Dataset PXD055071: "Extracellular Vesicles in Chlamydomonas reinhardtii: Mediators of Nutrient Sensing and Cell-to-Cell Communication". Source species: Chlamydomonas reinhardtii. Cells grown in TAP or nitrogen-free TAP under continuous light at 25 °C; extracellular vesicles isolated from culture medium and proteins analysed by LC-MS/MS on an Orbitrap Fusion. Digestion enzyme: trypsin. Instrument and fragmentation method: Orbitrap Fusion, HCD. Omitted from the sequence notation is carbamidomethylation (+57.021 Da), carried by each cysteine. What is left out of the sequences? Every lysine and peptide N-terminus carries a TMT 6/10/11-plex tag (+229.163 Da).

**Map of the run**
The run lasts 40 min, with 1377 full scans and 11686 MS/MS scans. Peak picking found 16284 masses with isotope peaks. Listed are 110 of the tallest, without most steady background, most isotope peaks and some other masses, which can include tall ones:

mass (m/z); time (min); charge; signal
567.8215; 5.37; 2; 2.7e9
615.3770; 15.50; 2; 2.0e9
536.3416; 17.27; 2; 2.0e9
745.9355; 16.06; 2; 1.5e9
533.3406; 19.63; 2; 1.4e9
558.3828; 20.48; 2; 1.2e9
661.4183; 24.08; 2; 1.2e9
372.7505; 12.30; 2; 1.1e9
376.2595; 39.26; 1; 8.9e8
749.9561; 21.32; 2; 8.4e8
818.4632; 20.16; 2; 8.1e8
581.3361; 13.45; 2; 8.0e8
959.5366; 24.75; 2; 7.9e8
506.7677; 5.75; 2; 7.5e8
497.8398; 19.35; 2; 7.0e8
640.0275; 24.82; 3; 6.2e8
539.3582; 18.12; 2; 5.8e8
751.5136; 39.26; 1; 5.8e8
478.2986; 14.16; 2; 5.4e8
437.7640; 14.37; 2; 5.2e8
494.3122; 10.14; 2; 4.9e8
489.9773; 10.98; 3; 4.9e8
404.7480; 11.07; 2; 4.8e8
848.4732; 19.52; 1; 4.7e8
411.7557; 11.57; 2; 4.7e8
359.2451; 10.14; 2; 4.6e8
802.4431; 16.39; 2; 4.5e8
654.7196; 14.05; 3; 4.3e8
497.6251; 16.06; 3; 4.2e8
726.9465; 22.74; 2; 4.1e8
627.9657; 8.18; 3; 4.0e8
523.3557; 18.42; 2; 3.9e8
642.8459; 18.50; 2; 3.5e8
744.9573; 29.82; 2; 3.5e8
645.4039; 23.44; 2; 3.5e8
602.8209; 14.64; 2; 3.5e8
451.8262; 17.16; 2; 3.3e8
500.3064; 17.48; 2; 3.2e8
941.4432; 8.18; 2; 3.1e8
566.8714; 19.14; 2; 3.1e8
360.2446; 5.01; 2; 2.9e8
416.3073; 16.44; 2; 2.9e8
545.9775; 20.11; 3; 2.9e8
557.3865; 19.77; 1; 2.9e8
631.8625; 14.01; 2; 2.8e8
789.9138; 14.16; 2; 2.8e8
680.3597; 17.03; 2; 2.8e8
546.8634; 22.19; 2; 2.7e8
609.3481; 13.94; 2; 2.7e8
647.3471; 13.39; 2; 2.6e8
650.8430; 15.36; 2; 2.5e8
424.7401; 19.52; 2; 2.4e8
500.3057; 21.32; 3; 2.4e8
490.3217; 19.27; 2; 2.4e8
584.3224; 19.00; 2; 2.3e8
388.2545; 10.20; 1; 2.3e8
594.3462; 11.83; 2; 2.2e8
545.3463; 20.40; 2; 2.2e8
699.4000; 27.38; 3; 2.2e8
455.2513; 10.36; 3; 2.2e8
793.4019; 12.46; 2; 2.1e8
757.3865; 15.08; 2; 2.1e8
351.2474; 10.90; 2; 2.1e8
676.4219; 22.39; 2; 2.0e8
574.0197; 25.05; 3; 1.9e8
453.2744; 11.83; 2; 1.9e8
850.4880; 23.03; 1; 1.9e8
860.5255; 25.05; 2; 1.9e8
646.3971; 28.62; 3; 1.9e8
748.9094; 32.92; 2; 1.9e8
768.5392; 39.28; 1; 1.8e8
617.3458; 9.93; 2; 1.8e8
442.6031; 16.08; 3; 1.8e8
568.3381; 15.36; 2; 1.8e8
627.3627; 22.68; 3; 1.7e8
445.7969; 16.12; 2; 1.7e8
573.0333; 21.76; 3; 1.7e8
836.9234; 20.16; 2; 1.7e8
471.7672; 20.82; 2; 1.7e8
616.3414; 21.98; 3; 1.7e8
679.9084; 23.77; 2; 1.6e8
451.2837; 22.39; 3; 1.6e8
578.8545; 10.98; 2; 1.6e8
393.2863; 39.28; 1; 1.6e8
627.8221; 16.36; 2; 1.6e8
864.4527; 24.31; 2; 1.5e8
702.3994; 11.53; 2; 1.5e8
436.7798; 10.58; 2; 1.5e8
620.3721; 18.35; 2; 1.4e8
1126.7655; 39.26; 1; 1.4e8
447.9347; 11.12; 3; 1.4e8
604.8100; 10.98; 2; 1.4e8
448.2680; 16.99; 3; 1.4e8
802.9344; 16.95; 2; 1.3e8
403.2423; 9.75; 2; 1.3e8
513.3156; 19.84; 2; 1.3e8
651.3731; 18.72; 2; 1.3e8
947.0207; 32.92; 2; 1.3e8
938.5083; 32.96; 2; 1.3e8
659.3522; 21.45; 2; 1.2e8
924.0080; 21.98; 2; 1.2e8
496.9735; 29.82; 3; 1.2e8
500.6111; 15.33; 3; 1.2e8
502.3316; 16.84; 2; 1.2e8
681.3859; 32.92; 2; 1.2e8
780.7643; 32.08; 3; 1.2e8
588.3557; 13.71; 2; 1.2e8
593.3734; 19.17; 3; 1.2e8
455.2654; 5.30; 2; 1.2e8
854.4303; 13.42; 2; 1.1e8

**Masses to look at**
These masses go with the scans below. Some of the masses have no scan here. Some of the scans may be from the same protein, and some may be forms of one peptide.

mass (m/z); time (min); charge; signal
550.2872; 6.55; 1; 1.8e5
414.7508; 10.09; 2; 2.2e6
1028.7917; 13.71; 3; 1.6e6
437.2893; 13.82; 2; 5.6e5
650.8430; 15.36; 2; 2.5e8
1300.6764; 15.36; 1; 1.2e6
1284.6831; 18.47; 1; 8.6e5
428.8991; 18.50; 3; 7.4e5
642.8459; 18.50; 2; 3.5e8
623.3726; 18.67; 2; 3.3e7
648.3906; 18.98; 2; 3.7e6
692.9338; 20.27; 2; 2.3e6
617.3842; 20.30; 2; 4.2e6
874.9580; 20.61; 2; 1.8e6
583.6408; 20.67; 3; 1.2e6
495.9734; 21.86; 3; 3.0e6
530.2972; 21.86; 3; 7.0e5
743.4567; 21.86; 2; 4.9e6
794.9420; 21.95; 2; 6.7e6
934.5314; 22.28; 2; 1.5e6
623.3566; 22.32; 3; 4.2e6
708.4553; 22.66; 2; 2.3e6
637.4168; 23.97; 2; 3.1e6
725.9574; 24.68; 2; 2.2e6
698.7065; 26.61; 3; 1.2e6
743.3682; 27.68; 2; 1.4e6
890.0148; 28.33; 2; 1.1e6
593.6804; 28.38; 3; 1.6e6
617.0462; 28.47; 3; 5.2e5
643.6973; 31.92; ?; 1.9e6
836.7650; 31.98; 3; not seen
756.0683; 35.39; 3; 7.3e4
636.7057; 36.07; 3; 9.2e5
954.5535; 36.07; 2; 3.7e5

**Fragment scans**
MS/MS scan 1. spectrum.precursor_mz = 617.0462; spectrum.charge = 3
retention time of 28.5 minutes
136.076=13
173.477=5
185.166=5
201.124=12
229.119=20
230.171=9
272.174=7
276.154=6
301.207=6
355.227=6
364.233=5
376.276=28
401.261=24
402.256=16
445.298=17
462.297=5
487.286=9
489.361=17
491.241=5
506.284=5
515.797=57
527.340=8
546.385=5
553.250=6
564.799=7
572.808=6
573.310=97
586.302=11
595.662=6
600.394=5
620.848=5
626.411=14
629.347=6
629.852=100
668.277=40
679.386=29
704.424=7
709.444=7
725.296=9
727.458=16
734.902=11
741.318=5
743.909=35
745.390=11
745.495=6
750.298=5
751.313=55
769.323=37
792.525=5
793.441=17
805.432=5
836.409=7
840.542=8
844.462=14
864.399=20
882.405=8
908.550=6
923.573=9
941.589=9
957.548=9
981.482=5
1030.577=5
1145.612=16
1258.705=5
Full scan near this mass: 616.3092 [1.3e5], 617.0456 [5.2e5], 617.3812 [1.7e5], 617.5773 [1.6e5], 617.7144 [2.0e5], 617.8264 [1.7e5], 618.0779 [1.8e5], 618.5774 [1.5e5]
Annotated peaks: 376.28 -> y1, 489.36 -> y2, 908.55 -> y5, 527.34 -> b3, 626.41 -> b4, 727.46 -> b5, 840.54 -> b6, 941.59 -> b7, 600.39 -> y3-NH3, 709.44 -> b5-H2O, 923.57 -> b7-H2O, 136.08 -> imm(Y), 230.17 -> whole tag
Candidates:
  TPVVTLTYQQLK (90%)
From: DNA-directed RNA polymerase subunit beta'' (rpoC2, Q7PCJ6)

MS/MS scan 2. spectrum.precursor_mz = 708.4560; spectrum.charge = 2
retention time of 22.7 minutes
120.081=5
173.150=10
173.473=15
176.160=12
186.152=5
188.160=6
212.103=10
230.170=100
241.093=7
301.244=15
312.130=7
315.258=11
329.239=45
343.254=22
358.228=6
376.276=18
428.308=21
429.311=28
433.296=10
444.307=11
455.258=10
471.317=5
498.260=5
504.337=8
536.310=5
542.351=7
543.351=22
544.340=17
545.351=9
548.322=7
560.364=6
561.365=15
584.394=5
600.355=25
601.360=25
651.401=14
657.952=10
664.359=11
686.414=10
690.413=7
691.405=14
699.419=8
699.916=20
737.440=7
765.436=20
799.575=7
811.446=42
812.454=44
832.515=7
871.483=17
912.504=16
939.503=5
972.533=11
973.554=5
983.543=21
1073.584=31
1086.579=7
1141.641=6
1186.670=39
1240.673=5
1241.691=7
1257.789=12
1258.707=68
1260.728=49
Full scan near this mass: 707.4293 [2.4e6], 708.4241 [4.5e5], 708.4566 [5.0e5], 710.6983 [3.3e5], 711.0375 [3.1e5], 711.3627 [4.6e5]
Annotated peaks: nothing assigned
Candidates: no peptide assigned

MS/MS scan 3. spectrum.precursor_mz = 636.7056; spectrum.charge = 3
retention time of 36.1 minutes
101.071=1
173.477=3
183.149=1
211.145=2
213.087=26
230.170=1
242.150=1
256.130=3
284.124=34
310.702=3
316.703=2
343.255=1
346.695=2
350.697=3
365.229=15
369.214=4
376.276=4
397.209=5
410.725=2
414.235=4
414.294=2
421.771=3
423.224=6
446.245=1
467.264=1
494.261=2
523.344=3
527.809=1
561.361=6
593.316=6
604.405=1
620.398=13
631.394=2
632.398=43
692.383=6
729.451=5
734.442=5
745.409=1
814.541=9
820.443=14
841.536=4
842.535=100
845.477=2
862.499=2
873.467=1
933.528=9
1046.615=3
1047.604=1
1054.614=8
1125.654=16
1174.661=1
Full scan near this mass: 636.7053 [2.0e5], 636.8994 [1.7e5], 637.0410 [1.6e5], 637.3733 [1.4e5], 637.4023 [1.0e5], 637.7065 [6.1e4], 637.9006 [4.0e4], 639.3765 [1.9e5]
Annotated peaks: 376.28 -> y1, 523.34 -> y2, 620.40 -> y3, 310.70 -> y3²⁺, 734.44 -> y4, 862.50 -> y5, 446.25 -> b2, 593.32 -> b3, 692.38 -> b4, 820.44 -> b5, 933.53 -> b6, 1046.62 -> b7, 1174.66 -> b8, 845.48 -> y5-NH3, 101.07 -> imm(Q), 230.17 -> whole tag
Candidates:
  TDFVQLLQNPFK (99%)
From: DNA-directed RNA polymerase subunit beta'' (rpoC2, Q7PCJ6)

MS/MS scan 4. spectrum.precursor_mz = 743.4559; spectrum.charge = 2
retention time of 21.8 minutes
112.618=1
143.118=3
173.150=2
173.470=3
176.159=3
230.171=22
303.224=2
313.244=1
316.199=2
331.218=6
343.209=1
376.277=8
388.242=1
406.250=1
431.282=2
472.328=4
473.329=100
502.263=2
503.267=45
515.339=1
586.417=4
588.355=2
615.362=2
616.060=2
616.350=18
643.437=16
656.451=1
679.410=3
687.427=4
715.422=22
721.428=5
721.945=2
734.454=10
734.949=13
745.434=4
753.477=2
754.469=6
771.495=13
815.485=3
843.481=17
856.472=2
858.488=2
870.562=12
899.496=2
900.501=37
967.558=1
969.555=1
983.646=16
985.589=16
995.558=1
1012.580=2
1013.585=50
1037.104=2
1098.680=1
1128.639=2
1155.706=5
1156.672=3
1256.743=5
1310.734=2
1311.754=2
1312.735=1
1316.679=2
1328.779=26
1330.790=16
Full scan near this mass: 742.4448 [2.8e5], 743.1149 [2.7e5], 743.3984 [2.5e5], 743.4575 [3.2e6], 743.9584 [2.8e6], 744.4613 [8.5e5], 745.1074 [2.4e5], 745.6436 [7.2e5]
Annotated peaks: 376.28 -> y1, 473.33 -> y2, 586.42 -> y3, 643.44 -> y4, 771.50 -> y5, 870.56 -> y6, 983.65 -> y7, 1098.68 -> y8, 1155.71 -> y9, 331.22 -> b1, 388.24 -> b2, 503.27 -> b3, 616.35 -> b4, 715.42 -> b5, 843.48 -> b6, 900.50 -> b7, 1013.59 -> b8, 754.47 -> y5-NH3, 303.22 -> a1, 588.36 -> a4, 687.43 -> a5, 815.49 -> a6, 985.59 -> a8, 734.45 -> prec-H2O²⁺, 734.95 -> prec-NH3²⁺, 230.17 -> whole tag
Candidates:
  TGDIVQGIPK (99%)
From: DNA-directed RNA polymerase subunit beta'' (rpoC2, Q7PCJ6)

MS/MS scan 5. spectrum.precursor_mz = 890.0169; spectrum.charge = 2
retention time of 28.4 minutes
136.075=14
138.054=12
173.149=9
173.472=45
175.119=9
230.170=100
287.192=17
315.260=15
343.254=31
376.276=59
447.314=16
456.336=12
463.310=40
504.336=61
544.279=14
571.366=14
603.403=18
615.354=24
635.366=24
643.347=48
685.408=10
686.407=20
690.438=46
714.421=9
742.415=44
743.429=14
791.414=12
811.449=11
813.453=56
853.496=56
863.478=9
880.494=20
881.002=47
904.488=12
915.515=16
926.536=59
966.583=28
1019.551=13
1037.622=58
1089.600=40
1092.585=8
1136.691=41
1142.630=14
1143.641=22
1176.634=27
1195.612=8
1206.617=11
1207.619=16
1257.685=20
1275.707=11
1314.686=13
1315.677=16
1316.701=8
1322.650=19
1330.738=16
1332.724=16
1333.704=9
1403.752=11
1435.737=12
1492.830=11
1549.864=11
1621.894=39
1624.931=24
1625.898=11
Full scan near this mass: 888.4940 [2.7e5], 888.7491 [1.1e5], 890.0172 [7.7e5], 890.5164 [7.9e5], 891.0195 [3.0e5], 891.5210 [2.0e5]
Annotated peaks: 376.28 -> y1, 447.31 -> y2, 504.34 -> y3, 603.40 -> y4, 690.44 -> y5, 853.50 -> y6, 966.58 -> y7, 1037.62 -> y8, 1136.69 -> y9, 1492.83 -> y12, 287.19 -> b1, 544.28 -> b3, 643.35 -> b4, 742.42 -> b5, 813.45 -> b6, 926.54 -> b7, 1089.60 -> b8, 1176.63 -> b9, 1275.71 -> b10, 1332.72 -> b11, 1403.75 -> b12, 1257.69 -> b10-H2O, 615.35 -> a4, 714.42 -> a5, 136.08 -> imm(Y), 230.17 -> whole tag
Candidates:
  GPCVVALYSVGAK (99%)
From: Pherophorin domain-containing protein (CHLRE_09g396100v5, A0A2K3DD77)

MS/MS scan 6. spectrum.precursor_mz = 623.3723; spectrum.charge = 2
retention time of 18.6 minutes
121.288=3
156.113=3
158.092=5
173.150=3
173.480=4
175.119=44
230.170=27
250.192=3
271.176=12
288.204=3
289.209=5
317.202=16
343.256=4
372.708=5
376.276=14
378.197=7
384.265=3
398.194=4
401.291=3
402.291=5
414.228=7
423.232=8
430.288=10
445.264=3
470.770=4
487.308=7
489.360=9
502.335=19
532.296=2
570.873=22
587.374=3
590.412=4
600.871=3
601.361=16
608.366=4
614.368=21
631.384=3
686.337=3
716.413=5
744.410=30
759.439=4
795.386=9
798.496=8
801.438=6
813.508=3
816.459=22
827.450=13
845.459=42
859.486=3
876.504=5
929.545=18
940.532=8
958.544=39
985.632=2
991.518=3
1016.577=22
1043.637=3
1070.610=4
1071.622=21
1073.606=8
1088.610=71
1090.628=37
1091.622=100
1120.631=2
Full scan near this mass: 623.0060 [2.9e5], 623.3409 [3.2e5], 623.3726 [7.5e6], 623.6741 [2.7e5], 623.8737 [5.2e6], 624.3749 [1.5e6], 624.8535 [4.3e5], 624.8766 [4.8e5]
Annotated peaks: 175.12 -> y1, 288.20 -> y2, 401.29 -> y3, 502.34 -> y4, 631.38 -> y5, 759.44 -> y6, 816.46 -> y7, 929.55 -> y8, 317.20 -> b1, 430.29 -> b2, 487.31 -> b3, 744.41 -> b5, 845.46 -> b6, 958.54 -> b7, 1071.62 -> b8, 158.09 -> y1-NH3, 271.18 -> y2-NH3, 384.27 -> y3-NH3, 827.45 -> b6-H2O, 940.53 -> b7-H2O, 289.21 -> a1, 402.29 -> a2, 716.41 -> a5, 1043.64 -> a8, 614.37 -> prec-H2O²⁺, 230.17 -> whole tag
Candidates:
  SLGQETLLR (99%)
From: FAS1 domain-containing protein (CHLRE_17g745097v5, A0A2K3CS22)

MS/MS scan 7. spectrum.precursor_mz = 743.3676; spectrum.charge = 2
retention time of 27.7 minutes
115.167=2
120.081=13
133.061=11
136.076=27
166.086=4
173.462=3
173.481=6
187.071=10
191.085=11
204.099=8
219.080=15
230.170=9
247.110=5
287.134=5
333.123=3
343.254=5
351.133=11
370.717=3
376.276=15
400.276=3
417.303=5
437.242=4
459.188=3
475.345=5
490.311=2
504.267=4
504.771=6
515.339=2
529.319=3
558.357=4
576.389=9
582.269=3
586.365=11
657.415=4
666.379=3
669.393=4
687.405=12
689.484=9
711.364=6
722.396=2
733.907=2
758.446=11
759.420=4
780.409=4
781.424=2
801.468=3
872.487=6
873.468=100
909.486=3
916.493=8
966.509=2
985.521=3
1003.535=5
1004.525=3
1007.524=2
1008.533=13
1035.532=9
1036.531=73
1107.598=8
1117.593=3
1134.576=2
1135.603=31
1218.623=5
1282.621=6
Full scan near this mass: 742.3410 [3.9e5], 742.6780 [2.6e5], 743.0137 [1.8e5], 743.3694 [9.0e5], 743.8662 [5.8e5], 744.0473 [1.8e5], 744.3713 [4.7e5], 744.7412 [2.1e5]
Annotated peaks: 133.06 -> y1, 204.10 -> y2, 351.13 -> y3, 343.25 -> b1, 400.28 -> b2, 687.41 -> b4, 758.45 -> b5, 873.47 -> b6, 1036.53 -> b7, 1135.60 -> b8, 1282.62 -> b9, 187.07 -> y2-NH3, 287.13 -> y3-CH4SO, 333.12 -> y3-H2O, 669.39 -> b4-H2O, 1117.59 -> b8-H2O, 558.36 -> a3, 1008.53 -> a7, 1107.60 -> a8, 711.36 -> prec-CH4SO²⁺, 191.09 -> internal-M(ox)A-CO, 219.08 -> internal-M(ox)A, 247.11 -> internal-VM(ox), 136.08 -> imm(Y), 230.17 -> whole tag
Candidates:
  LGWTADYVM(ox)AN (99%)
From: Pherophorin domain-containing protein (CHLRE_09g396100v5, A0A2K3DD77)

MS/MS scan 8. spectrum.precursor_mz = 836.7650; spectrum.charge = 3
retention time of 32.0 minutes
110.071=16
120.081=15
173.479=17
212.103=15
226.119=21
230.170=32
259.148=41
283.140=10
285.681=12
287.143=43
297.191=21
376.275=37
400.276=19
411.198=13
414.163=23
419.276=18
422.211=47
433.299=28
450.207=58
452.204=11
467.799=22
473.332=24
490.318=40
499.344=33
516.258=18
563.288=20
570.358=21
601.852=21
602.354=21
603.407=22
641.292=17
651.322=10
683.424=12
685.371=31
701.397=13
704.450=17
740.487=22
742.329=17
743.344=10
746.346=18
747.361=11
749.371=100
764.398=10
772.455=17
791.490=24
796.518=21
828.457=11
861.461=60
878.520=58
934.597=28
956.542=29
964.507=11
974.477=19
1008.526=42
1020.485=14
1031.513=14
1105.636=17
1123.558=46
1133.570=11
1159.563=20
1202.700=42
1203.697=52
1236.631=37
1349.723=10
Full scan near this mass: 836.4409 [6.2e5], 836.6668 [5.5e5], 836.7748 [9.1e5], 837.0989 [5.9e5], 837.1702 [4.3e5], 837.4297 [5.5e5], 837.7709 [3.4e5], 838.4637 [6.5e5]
Annotated peaks: 651.32 -> y5, 764.40 -> y6, 861.46 -> y7, 1008.53 -> y8, 1123.56 -> y9, 1236.63 -> y10, 1349.72 -> y11, 400.28 -> b2, 749.37 -> b5, 974.48 -> b7, 1031.51 -> b8, 1159.56 -> b9, 685.37 -> b5-CH4SO, 283.14 -> internal-PQG, 411.20 -> internal-PQGQ, 120.08 -> imm(F), 230.17 -> whole tag
Candidates:
  GLM(ox)SDPQGQIIDFPIQSNFR (99%)
From: DNA-directed RNA polymerase subunit beta'' (rpoC2, Q7PCJ6)

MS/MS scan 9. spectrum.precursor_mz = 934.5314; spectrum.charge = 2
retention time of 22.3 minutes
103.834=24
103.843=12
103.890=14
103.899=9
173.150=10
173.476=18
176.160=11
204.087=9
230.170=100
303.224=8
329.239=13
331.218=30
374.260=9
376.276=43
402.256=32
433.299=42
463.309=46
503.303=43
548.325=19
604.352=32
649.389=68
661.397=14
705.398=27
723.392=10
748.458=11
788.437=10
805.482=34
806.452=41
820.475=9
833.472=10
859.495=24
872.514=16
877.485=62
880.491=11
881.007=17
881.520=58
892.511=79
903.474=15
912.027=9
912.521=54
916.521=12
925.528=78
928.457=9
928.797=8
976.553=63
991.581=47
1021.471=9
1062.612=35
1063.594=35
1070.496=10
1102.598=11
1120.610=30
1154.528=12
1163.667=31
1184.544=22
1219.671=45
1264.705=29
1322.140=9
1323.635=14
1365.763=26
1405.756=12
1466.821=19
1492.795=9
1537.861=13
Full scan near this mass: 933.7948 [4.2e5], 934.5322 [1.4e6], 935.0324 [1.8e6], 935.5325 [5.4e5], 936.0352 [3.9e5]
Annotated peaks: 376.28 -> y1, 463.31 -> y2, 649.39 -> y3, 748.46 -> y4, 805.48 -> y5, 892.51 -> y6, 991.58 -> y7, 1062.61 -> y8, 1163.67 -> y9, 1264.71 -> y10, 1365.76 -> y11, 1466.82 -> y12, 1537.86 -> y13, 331.22 -> b1, 402.26 -> b2, 503.30 -> b3, 604.35 -> b4, 705.40 -> b5, 806.45 -> b6, 877.49 -> b7, 976.55 -> b8, 1063.59 -> b9, 1120.61 -> b10, 1219.67 -> b11, 1405.76 -> b12, 1492.80 -> b13, 788.44 -> b6-H2O, 1102.60 -> b10-H2O, 303.22 -> a1, 374.26 -> a2, 925.53 -> prec-H2O²⁺, 230.17 -> whole tag
Candidates:
  TATTTTAVSGVWSK (99%)
From: Pherophorin domain-containing protein (CHLRE_09g396100v5, A0A2K3DD77)

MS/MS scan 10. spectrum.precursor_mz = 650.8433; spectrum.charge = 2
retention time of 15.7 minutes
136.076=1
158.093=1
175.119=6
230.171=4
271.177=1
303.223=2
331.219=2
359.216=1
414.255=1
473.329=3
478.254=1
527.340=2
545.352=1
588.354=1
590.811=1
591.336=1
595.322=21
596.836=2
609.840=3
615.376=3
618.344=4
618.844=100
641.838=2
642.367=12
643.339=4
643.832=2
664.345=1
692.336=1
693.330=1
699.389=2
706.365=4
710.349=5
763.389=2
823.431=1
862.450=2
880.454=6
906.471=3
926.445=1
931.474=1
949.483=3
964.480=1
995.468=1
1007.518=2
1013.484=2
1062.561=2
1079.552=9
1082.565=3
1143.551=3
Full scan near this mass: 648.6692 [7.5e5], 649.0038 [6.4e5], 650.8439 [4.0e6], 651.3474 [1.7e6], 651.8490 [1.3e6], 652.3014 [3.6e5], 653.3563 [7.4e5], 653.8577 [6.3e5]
Annotated peaks: 175.12 -> y1, 595.32 -> y5, 710.35 -> y6, 823.43 -> y7, 331.22 -> b1, 478.25 -> b2, 591.34 -> b3, 706.37 -> b4, 763.39 -> b5, 926.45 -> b6, 1013.48 -> b7, 158.09 -> y1-NH3, 271.18 -> y2-NH3, 692.34 -> y6-H2O, 906.47 -> y8-CH4SO, 414.26 -> b2-CH4SO, 527.34 -> b3-CH4SO, 642.37 -> b4-CH4SO, 699.39 -> b5-CH4SO, 862.45 -> b6-CH4SO, 949.48 -> b7-CH4SO, 995.47 -> b7-H2O, 1062.56 -> b8-CH4SO, 303.22 -> a1, 618.84 -> prec-CH4SO²⁺, 641.84 -> prec-H2O²⁺, 136.08 -> imm(Y), 230.17 -> whole tag
Candidates:
  TM(ox)IN(deam)GYSIR (99%)
From: Pherophorin domain-containing protein (CHLRE_09g396100v5, A0A2K3DD77)

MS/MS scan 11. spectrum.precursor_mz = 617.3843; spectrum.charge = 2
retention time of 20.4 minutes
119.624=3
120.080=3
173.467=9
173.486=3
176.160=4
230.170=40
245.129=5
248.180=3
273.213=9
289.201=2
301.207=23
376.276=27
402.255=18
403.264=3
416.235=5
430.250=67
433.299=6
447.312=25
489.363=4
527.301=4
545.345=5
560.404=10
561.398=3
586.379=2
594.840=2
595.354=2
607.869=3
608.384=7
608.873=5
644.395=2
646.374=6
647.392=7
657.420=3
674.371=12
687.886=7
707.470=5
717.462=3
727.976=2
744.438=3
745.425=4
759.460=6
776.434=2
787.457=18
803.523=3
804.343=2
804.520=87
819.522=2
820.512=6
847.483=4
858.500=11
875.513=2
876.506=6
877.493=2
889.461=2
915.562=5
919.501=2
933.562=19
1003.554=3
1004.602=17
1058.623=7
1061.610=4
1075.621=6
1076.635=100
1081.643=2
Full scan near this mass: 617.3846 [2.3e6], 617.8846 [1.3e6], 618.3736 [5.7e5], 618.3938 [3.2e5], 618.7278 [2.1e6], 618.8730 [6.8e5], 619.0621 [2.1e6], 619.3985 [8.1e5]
Annotated peaks: 376.28 -> y1, 447.31 -> y2, 560.40 -> y3, 707.47 -> y4, 804.52 -> y5, 933.56 -> y6, 301.21 -> b1, 430.25 -> b2, 527.30 -> b3, 674.37 -> b4, 787.46 -> b5, 858.50 -> b6, 273.21 -> a1, 402.26 -> a2, 646.37 -> a4, 759.46 -> a5, 608.38 -> prec-H2O²⁺, 608.87 -> prec-NH3²⁺, 245.13 -> internal-PF, 120.08 -> imm(F), 230.17 -> whole tag
Candidates:
  AEPFIAK (99%)
From: DNA-directed RNA polymerase subunit beta'' (rpoC2, Q7PCJ6)

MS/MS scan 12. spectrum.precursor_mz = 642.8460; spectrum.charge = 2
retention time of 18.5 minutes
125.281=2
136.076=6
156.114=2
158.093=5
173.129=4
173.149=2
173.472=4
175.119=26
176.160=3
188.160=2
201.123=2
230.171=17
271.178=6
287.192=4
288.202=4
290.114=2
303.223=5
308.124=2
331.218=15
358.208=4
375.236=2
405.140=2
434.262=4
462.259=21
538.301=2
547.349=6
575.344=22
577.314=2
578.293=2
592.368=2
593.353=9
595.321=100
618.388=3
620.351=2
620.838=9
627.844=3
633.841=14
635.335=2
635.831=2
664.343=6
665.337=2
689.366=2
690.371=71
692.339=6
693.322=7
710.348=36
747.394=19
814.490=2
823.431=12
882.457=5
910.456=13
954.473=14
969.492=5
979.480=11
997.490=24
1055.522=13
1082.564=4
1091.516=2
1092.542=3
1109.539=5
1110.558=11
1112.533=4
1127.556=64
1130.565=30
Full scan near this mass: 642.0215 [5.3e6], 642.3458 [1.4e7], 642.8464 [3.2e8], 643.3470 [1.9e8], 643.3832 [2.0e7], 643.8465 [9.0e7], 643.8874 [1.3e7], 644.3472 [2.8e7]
Relative to scan 10, the neutral mass is about 15.99 Da lighter. The peaks in common include scan 10's b1, y1, y5, y6 and y7. Shifted by that mass: that scan's b2 to 462.26, b3 to 575.34, b4 to 690.37, b5 to 747.39, b6 to 910.46.
Annotated peaks: 175.12 -> y1, 288.20 -> y2, 375.24 -> y3, 538.30 -> y4, 595.32 -> y5, 710.35 -> y6, 823.43 -> y7, 954.47 -> y8, 331.22 -> b1, 462.26 -> b2, 575.34 -> b3, 690.37 -> b4, 747.39 -> b5, 910.46 -> b6, 997.49 -> b7, 158.09 -> y1-NH3, 271.18 -> y2-NH3, 358.21 -> y3-NH3, 577.31 -> y5-H2O, 578.29 -> y5-NH3, 692.34 -> y6-H2O, 693.32 -> y6-NH3, 979.48 -> b7-H2O, 303.22 -> a1, 434.26 -> a2, 547.35 -> a3, 882.46 -> a6, 969.49 -> a7, 633.84 -> prec-H2O²⁺, 173.13 -> internal-SI-CO, 201.12 -> internal-SI, 290.11 -> internal-GYS-H2O, 308.12 -> internal-GYS, 136.08 -> imm(Y), 230.17 -> whole tag
Candidates:
  TMIN(deam)GYSIR (99%)
From: Pherophorin domain-containing protein (CHLRE_09g396100v5, A0A2K3DD77)

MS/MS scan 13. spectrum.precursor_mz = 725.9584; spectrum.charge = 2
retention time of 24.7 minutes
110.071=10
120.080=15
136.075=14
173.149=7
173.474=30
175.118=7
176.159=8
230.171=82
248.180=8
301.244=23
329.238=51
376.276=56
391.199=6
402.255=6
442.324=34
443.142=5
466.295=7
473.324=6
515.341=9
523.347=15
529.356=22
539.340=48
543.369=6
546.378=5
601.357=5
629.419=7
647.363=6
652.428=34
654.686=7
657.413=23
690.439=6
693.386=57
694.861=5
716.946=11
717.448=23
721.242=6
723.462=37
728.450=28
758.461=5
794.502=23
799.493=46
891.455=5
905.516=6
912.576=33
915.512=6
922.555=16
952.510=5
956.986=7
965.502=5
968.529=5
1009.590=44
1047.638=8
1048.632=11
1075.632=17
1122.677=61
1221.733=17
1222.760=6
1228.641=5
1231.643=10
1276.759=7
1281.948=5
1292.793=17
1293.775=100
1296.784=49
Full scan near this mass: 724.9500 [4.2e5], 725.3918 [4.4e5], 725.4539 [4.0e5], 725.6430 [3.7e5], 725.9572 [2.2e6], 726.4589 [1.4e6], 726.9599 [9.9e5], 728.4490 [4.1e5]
Annotated peaks: 376.28 -> y1, 539.34 -> y2, 652.43 -> y3, 723.46 -> y4, 794.50 -> y5, 922.56 -> y6, 1009.59 -> y7, 1122.68 -> y8, 329.24 -> b1, 442.32 -> b2, 529.36 -> b3, 657.41 -> b4, 728.45 -> b5, 799.49 -> b6, 912.58 -> b7, 1075.63 -> b8, 301.24 -> a1, 629.42 -> a4, 1047.64 -> a8, 716.95 -> prec-H2O²⁺, 717.45 -> prec-NH3²⁺, 136.08 -> imm(Y), 230.17 -> whole tag
Candidates:
  VLSQAALYK (99%)
From: DNA-directed RNA polymerase subunit beta'' (rpoC2, Q7PCJ6)

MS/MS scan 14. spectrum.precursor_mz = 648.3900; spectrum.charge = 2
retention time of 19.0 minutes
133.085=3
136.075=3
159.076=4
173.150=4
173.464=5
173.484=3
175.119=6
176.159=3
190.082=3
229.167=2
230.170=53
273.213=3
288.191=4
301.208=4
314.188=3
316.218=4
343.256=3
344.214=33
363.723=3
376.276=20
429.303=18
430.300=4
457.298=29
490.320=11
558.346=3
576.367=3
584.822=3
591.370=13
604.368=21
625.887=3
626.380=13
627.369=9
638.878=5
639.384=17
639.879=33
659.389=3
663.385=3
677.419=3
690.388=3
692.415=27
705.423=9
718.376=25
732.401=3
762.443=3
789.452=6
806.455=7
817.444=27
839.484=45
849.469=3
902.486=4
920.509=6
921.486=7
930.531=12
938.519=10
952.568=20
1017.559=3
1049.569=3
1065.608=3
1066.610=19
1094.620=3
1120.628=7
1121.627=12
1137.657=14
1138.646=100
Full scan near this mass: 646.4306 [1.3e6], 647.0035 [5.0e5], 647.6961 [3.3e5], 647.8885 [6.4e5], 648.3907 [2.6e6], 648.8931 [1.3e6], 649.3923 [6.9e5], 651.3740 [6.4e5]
Annotated peaks: 376.28 -> y1, 490.32 -> y2, 591.37 -> y3, 692.42 -> y4, 839.48 -> y5, 952.57 -> y6, 344.21 -> b1, 457.30 -> b2, 604.37 -> b3, 705.42 -> b4, 806.46 -> b5, 920.51 -> b6, 902.49 -> b6-H2O, 316.22 -> a1, 429.30 -> a2, 576.37 -> a3, 677.42 -> a4, 639.38 -> prec-H2O²⁺, 639.88 -> prec-NH3²⁺, 230.17 -> whole tag
Candidates:
  NIFTTNK (99%)
From: DNA-directed RNA polymerase subunit beta'' (rpoC2, Q7PCJ6)

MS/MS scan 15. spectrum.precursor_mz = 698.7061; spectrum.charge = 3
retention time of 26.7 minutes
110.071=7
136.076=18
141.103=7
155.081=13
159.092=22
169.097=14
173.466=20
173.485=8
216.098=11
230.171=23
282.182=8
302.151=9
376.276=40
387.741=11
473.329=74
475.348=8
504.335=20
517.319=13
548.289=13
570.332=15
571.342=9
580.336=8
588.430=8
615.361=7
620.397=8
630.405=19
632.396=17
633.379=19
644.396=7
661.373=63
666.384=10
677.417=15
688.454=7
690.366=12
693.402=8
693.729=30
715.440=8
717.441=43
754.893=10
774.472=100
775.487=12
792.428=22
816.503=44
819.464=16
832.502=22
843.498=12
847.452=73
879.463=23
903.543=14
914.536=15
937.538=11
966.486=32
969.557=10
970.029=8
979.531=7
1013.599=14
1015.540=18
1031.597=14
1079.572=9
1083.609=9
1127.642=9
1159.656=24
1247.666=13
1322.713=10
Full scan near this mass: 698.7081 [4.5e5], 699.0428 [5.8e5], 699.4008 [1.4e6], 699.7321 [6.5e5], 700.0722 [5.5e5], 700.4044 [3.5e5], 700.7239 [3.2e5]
Annotated peaks: 376.28 -> y1, 504.34 -> y2, 632.40 -> y3, 792.43 -> y4, 879.46 -> y5, 966.49 -> y6, 1079.57 -> y7, 1247.67 -> y9, 548.29 -> b4, 661.37 -> b5, 847.45 -> b6, 1015.54 -> b8, 615.36 -> y3-NH3, 633.38 -> a5, 282.18 -> internal-PAL, 159.09 -> imm(W), 230.17 -> whole tag
Candidates:
  GSSSLWPALSSCQQK (99%)
From: Pherophorin domain-containing protein (CHLRE_09g396100v5, A0A2K3DD77)

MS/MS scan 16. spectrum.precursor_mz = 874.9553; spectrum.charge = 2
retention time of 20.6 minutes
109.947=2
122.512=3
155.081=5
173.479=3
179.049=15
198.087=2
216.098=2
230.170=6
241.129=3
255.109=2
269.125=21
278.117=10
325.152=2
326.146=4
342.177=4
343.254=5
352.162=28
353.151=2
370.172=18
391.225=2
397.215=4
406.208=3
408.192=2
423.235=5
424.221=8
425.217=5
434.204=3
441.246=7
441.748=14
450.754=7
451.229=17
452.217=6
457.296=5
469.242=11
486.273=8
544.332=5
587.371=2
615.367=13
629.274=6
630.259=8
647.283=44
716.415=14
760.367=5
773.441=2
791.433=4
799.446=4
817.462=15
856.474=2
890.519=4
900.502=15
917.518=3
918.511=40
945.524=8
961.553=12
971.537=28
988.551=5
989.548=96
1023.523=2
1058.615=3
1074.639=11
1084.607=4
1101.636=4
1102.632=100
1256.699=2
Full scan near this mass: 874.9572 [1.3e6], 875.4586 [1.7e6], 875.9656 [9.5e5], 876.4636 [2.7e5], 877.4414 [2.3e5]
Annotated peaks: 179.05 -> y1, 278.12 -> y2, 647.28 -> y6, 760.37 -> y7, 343.25 -> b1, 457.30 -> b2, 544.33 -> b3, 615.37 -> b4, 716.42 -> b5, 817.46 -> b6, 918.51 -> b7, 989.55 -> b8, 1102.63 -> b9, 1256.70 -> b11, 629.27 -> y6-H2O, 630.26 -> y6-NH3, 799.45 -> b6-H2O, 900.50 -> b7-H2O, 971.54 -> b8-H2O, 587.37 -> a4, 890.52 -> a7, 961.55 -> a8, 1074.64 -> a9, 155.08 -> internal-PG, 198.09 -> internal-NT-H2O, 216.10 -> internal-NT, 269.13 -> internal-PGN, 370.17 -> internal-PGNT, 469.24 -> internal-PGNTV, 230.17 -> whole tag
Candidates:
  INSATTTALPGNTVC (99%)
From: Pherophorin domain-containing protein (CHLRE_09g396100v5, A0A2K3DD77)

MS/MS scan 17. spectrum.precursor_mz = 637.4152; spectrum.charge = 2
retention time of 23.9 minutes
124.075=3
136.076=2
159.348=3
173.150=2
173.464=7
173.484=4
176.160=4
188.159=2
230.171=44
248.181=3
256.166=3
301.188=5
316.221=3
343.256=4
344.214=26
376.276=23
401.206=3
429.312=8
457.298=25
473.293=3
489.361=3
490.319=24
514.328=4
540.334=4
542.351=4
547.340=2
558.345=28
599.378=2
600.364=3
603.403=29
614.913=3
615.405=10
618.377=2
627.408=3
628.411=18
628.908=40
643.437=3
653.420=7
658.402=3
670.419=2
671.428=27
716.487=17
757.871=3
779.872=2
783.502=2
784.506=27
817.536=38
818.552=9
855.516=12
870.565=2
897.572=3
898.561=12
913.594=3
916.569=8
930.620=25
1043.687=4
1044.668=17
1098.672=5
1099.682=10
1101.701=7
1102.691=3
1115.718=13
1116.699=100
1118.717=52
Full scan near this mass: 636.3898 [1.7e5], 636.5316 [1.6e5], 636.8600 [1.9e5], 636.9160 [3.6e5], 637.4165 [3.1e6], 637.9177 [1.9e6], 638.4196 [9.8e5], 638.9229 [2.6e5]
Annotated peaks: 376.28 -> y1, 490.32 -> y2, 603.40 -> y3, 716.49 -> y4, 817.54 -> y5, 930.62 -> y6, 344.21 -> b1, 457.30 -> b2, 558.35 -> b3, 671.43 -> b4, 898.56 -> b6, 473.29 -> y2-NH3, 913.59 -> y6-NH3, 540.33 -> b3-H2O, 653.42 -> b4-H2O, 316.22 -> a1, 643.44 -> a4, 870.57 -> a6, 628.41 -> prec-H2O²⁺, 628.91 -> prec-NH3²⁺, 230.17 -> whole tag
Candidates:
  NLTILNK (95%)
From: DNA-directed RNA polymerase subunit beta'' (rpoC2, Q7PCJ6)

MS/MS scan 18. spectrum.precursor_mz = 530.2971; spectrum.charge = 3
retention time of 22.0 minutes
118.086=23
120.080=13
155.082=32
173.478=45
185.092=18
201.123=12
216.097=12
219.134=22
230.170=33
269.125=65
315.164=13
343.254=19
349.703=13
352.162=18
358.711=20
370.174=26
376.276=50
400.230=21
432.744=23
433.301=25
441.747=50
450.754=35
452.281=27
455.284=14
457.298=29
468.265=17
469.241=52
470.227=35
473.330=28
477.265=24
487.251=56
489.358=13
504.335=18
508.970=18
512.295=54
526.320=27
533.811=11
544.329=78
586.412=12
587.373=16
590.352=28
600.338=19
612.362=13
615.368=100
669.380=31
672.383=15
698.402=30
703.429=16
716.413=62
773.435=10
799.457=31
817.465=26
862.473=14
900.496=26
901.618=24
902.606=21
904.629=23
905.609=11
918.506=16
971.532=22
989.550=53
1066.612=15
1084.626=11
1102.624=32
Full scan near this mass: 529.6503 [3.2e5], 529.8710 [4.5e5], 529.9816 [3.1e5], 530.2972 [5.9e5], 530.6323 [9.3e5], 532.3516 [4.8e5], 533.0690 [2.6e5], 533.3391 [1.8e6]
Compared with scan 16, this peptide measures about 160.03 Da lighter. Recurring here: scan 16's b2, b3, b4, b5, b6, b7, b8 and b9. Moved by the same mass: that scan's y2 to 118.09 (y1 here), y6 to 487.25 (y5 here), y7 to 600.34 (y6 here).
Annotated peaks: 118.09 -> y1, 219.13 -> y2, 487.25 -> y5, 600.34 -> y6, 343.25 -> b1, 457.30 -> b2, 544.33 -> b3, 615.37 -> b4, 716.41 -> b5, 817.47 -> b6, 918.51 -> b7, 989.55 -> b8, 1102.62 -> b9, 201.12 -> y2-H2O, 315.16 -> y3-H2O, 469.24 -> y5-H2O, 470.23 -> y5-NH3, 526.32 -> b3-H2O, 698.40 -> b5-H2O, 799.46 -> b6-H2O, 900.50 -> b7-H2O, 971.53 -> b8-H2O, 1084.63 -> b9-H2O, 587.37 -> a4, 155.08 -> internal-PG, 216.10 -> internal-NT, 269.13 -> internal-PGN, 370.17 -> internal-PGNT, 230.17 -> whole tag
Candidates:
  INSATTTALPGNTV (99%)
From: Pherophorin domain-containing protein (CHLRE_09g396100v5, A0A2K3DD77)

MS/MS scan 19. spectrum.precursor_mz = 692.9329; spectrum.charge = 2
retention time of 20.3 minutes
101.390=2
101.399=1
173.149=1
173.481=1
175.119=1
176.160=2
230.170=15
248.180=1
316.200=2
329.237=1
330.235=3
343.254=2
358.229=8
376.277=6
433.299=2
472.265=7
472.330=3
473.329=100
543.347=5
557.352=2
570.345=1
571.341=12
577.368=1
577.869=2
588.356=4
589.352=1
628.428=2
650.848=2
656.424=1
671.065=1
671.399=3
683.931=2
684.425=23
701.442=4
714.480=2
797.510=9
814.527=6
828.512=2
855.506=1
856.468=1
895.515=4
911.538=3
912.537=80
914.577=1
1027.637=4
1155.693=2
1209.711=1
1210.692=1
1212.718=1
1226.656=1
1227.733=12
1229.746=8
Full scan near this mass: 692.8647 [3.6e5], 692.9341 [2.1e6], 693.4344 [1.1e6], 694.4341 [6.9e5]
Annotated peaks: 376.28 -> y1, 473.33 -> y2, 588.36 -> y3, 701.44 -> y4, 814.53 -> y5, 1027.64 -> y7, 358.23 -> b1, 571.34 -> b3, 684.43 -> b4, 797.51 -> b5, 912.54 -> b6, 570.35 -> y3-H2O, 895.52 -> b6-NH3, 330.24 -> a1, 543.35 -> a3, 683.93 -> prec-H2O²⁺, 230.17 -> whole tag
Candidates:
  QNVLLDPK (99%)
From: DNA-directed RNA polymerase subunit beta'' (rpoC2, Q7PCJ6)

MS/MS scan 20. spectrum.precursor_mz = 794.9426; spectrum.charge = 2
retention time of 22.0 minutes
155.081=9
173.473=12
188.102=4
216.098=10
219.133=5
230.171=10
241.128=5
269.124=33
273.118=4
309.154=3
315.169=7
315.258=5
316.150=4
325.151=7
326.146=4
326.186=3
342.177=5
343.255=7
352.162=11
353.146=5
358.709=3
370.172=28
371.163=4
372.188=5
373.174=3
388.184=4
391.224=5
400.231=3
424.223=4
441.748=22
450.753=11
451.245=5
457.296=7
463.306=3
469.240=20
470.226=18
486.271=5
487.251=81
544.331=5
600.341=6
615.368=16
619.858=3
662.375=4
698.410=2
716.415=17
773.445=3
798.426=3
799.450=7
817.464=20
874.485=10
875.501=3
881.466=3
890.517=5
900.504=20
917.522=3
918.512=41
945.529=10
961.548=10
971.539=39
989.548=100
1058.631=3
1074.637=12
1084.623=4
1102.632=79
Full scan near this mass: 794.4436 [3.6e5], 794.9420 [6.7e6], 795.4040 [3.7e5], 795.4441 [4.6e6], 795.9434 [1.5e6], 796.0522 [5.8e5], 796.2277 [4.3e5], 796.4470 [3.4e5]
The same neutral mass as scan 18, at another charge and at about the same time. Shared peaks include scan 18's b5, b6, b7, b8, b9, y2, y5 and y6.
Annotated peaks: 219.13 -> y2, 487.25 -> y5, 600.34 -> y6, 343.26 -> b1, 457.30 -> b2, 544.33 -> b3, 615.37 -> b4, 716.42 -> b5, 817.46 -> b6, 918.51 -> b7, 989.55 -> b8, 1102.63 -> b9, 315.17 -> y3-H2O, 316.15 -> y3-NH3, 372.19 -> y4-H2O, 373.17 -> y4-NH3, 469.24 -> y5-H2O, 470.23 -> y5-NH3, 698.41 -> b5-H2O, 799.45 -> b6-H2O, 900.50 -> b7-H2O, 971.54 -> b8-H2O, 1084.62 -> b9-H2O, 315.26 -> a1, 890.52 -> a7, 961.55 -> a8, 1074.64 -> a9, 155.08 -> internal-PG, 188.10 -> internal-NT-CO, 216.10 -> internal-NT, 269.12 -> internal-PGN, 273.12 -> internal-NSA, 370.17 -> internal-PGNT, 230.17 -> whole tag
Candidates:
  INSATTTALPGNTV (99%)
From: Pherophorin domain-containing protein (CHLRE_09g396100v5, A0A2K3DD77)

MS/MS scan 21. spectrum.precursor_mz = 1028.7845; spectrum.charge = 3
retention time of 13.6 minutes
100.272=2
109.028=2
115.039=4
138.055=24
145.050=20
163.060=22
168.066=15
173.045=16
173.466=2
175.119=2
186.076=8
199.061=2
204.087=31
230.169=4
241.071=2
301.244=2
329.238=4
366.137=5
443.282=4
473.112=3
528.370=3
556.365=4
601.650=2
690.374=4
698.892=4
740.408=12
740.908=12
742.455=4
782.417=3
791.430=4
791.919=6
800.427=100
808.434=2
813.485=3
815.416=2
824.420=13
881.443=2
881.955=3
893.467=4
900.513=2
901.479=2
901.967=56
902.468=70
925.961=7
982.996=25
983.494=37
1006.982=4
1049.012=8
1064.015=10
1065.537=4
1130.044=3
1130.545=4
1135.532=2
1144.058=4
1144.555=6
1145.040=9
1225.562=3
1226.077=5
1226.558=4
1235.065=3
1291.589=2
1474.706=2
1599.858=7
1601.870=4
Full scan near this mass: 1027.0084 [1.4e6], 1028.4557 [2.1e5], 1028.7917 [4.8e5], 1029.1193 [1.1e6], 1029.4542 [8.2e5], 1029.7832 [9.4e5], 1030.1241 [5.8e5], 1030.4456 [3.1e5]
Annotated peaks: 175.12 -> y1, 329.24 -> b1, 443.28 -> b2, 556.37 -> b3, 742.46 -> b4, 813.49 -> b5, 900.51 -> b6, 301.24 -> a1, 528.37 -> a3, 138.06 -> ox HexNAc fragment, 168.07 -> ox HexNAc-2H2O, 186.08 -> ox HexNAc-H2O, 204.09 -> ox HexNAc, 366.14 -> ox HexHexNAc, 601.65 -> Y2³⁺, 698.89 -> Y0²⁺, 800.43 -> Y1²⁺, 901.97 -> Y2²⁺, 983.00 -> Y3²⁺, 1064.02 -> Y4²⁺, 1145.04 -> Y5²⁺, 1599.86 -> Y1, 230.17 -> whole tag, 902.47 -> Y2²⁺ M+1, 983.49 -> Y3²⁺ M+1
Candidates:
  VNIWASHANR carrying about 1687 Da of N-glycan of unsettled composition, taking the precursor as the M+1 isotope peak (90%)
From: Pherophorin domain-containing protein (CHLRE_09g396100v5, A0A2K3DD77)

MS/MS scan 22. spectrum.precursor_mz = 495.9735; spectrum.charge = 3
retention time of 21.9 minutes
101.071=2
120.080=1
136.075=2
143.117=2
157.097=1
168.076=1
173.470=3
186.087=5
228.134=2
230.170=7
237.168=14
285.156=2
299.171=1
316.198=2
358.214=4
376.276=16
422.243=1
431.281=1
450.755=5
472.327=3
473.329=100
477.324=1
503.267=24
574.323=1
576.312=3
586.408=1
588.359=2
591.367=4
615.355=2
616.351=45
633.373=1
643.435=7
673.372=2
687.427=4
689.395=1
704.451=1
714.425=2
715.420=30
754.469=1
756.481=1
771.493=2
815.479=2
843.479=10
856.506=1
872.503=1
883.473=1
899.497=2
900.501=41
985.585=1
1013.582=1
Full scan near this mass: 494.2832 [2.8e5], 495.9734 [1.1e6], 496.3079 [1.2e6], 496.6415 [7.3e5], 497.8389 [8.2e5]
Same neutral mass as scan 4, in a different charge state and at about the same time. Recurring here: scan 4's b6, b7, b8, y1, y2, y3, y4 and y5.
Annotated peaks: 376.28 -> y1, 473.33 -> y2, 237.17 -> y2²⁺, 586.41 -> y3, 643.44 -> y4, 771.49 -> y5, 503.27 -> b3, 616.35 -> b4, 715.42 -> b5, 843.48 -> b6, 900.50 -> b7, 1013.58 -> b8, 754.47 -> y5-NH3, 883.47 -> b7-NH3, 588.36 -> a4, 687.43 -> a5, 815.48 -> a6, 872.50 -> a7, 985.59 -> a8, 186.09 -> internal-QG, 228.13 -> internal-VQ, 285.16 -> internal-VQG, 299.17 -> internal-QGI, 101.07 -> imm(Q), 230.17 -> whole tag
Candidates:
  TGDIVQGIPK (99%)
From: DNA-directed RNA polymerase subunit beta'' (rpoC2, Q7PCJ6)

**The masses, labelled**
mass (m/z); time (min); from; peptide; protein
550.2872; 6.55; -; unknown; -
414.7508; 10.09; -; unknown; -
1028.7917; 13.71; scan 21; VNIWASHANR, glycosylated (about 1687 Da of glycan, composition uncertain), taking the precursor as the M+1 isotope peak; Pherophorin domain-containing protein (A0A2K3DD77)
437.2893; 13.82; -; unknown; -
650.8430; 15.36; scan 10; TM(ox)IN(deam)GYSIR; Pherophorin domain-containing protein (A0A2K3DD77)
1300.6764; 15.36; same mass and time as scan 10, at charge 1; TM(ox)IN(deam)GYSIR; Pherophorin domain-containing protein (A0A2K3DD77)
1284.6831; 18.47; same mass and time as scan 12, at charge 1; TMIN(deam)GYSIR; Pherophorin domain-containing protein (A0A2K3DD77)
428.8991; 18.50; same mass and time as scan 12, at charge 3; TMIN(deam)GYSIR; Pherophorin domain-containing protein (A0A2K3DD77)
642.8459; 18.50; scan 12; TMIN(deam)GYSIR; Pherophorin domain-containing protein (A0A2K3DD77)
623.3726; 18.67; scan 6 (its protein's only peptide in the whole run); SLGQETLLR; FAS1 domain-containing protein (A0A2K3CS22) (rests on one peptide)
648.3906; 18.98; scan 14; NIFTTNK; rpoC2
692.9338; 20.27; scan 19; QNVLLDPK; rpoC2
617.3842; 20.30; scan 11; AEPFIAK; rpoC2
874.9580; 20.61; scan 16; INSATTTALPGNTVC; Pherophorin domain-containing protein (A0A2K3DD77)
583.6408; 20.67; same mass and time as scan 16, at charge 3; INSATTTALPGNTVC; Pherophorin domain-containing protein (A0A2K3DD77)
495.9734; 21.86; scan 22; TGDIVQGIPK; rpoC2
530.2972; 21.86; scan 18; INSATTTALPGNTV; Pherophorin domain-containing protein (A0A2K3DD77)
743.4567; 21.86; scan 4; TGDIVQGIPK; rpoC2
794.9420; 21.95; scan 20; INSATTTALPGNTV; Pherophorin domain-containing protein (A0A2K3DD77)
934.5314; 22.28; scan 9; TATTTTAVSGVWSK; Pherophorin domain-containing protein (A0A2K3DD77)
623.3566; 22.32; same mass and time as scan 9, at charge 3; TATTTTAVSGVWSK; Pherophorin domain-containing protein (A0A2K3DD77)
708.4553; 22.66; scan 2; unknown; -
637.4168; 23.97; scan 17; NLTILNK; rpoC2
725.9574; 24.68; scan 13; VLSQAALYK; rpoC2
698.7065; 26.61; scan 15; GSSSLWPALSSCQQK; Pherophorin domain-containing protein (A0A2K3DD77)
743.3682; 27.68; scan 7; LGWTADYVM(ox)AN; Pherophorin domain-containing protein (A0A2K3DD77)
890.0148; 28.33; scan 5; GPCVVALYSVGAK; Pherophorin domain-containing protein (A0A2K3DD77)
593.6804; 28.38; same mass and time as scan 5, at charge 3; GPCVVALYSVGAK; Pherophorin domain-containing protein (A0A2K3DD77)
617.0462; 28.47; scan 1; TPVVTLTYQQLK; rpoC2
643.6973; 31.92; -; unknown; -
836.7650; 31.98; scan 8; GLM(ox)SDPQGQIIDFPIQSNFR; rpoC2
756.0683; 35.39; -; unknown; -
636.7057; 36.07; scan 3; TDFVQLLQNPFK; rpoC2
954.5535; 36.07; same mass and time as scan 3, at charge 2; TDFVQLLQNPFK; rpoC2

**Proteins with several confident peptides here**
- Scans 1, 3, 4, 8, 11, 13, 14, 17, 19 and 22: 9 peptides of DNA-directed RNA polymerase subunit beta'' (rpoC2, Q7PCJ6). These scans cover residues 254-273, 601-608, 969-980, 1403-1409, 1813-1819, 2366-2372, 2659-2680 and 3082-3090 of its 3120 residues.
- Scans 5, 7, 9, 10, 12, 15, 16, 18, 20 and 21: 8 peptides of Pherophorin domain-containing protein (CHLRE_09g396100v5, A0A2K3DD77). These scans cover residues 18-32, 40-54, 76-108, 121-131 and 153-165 of its 175 residues.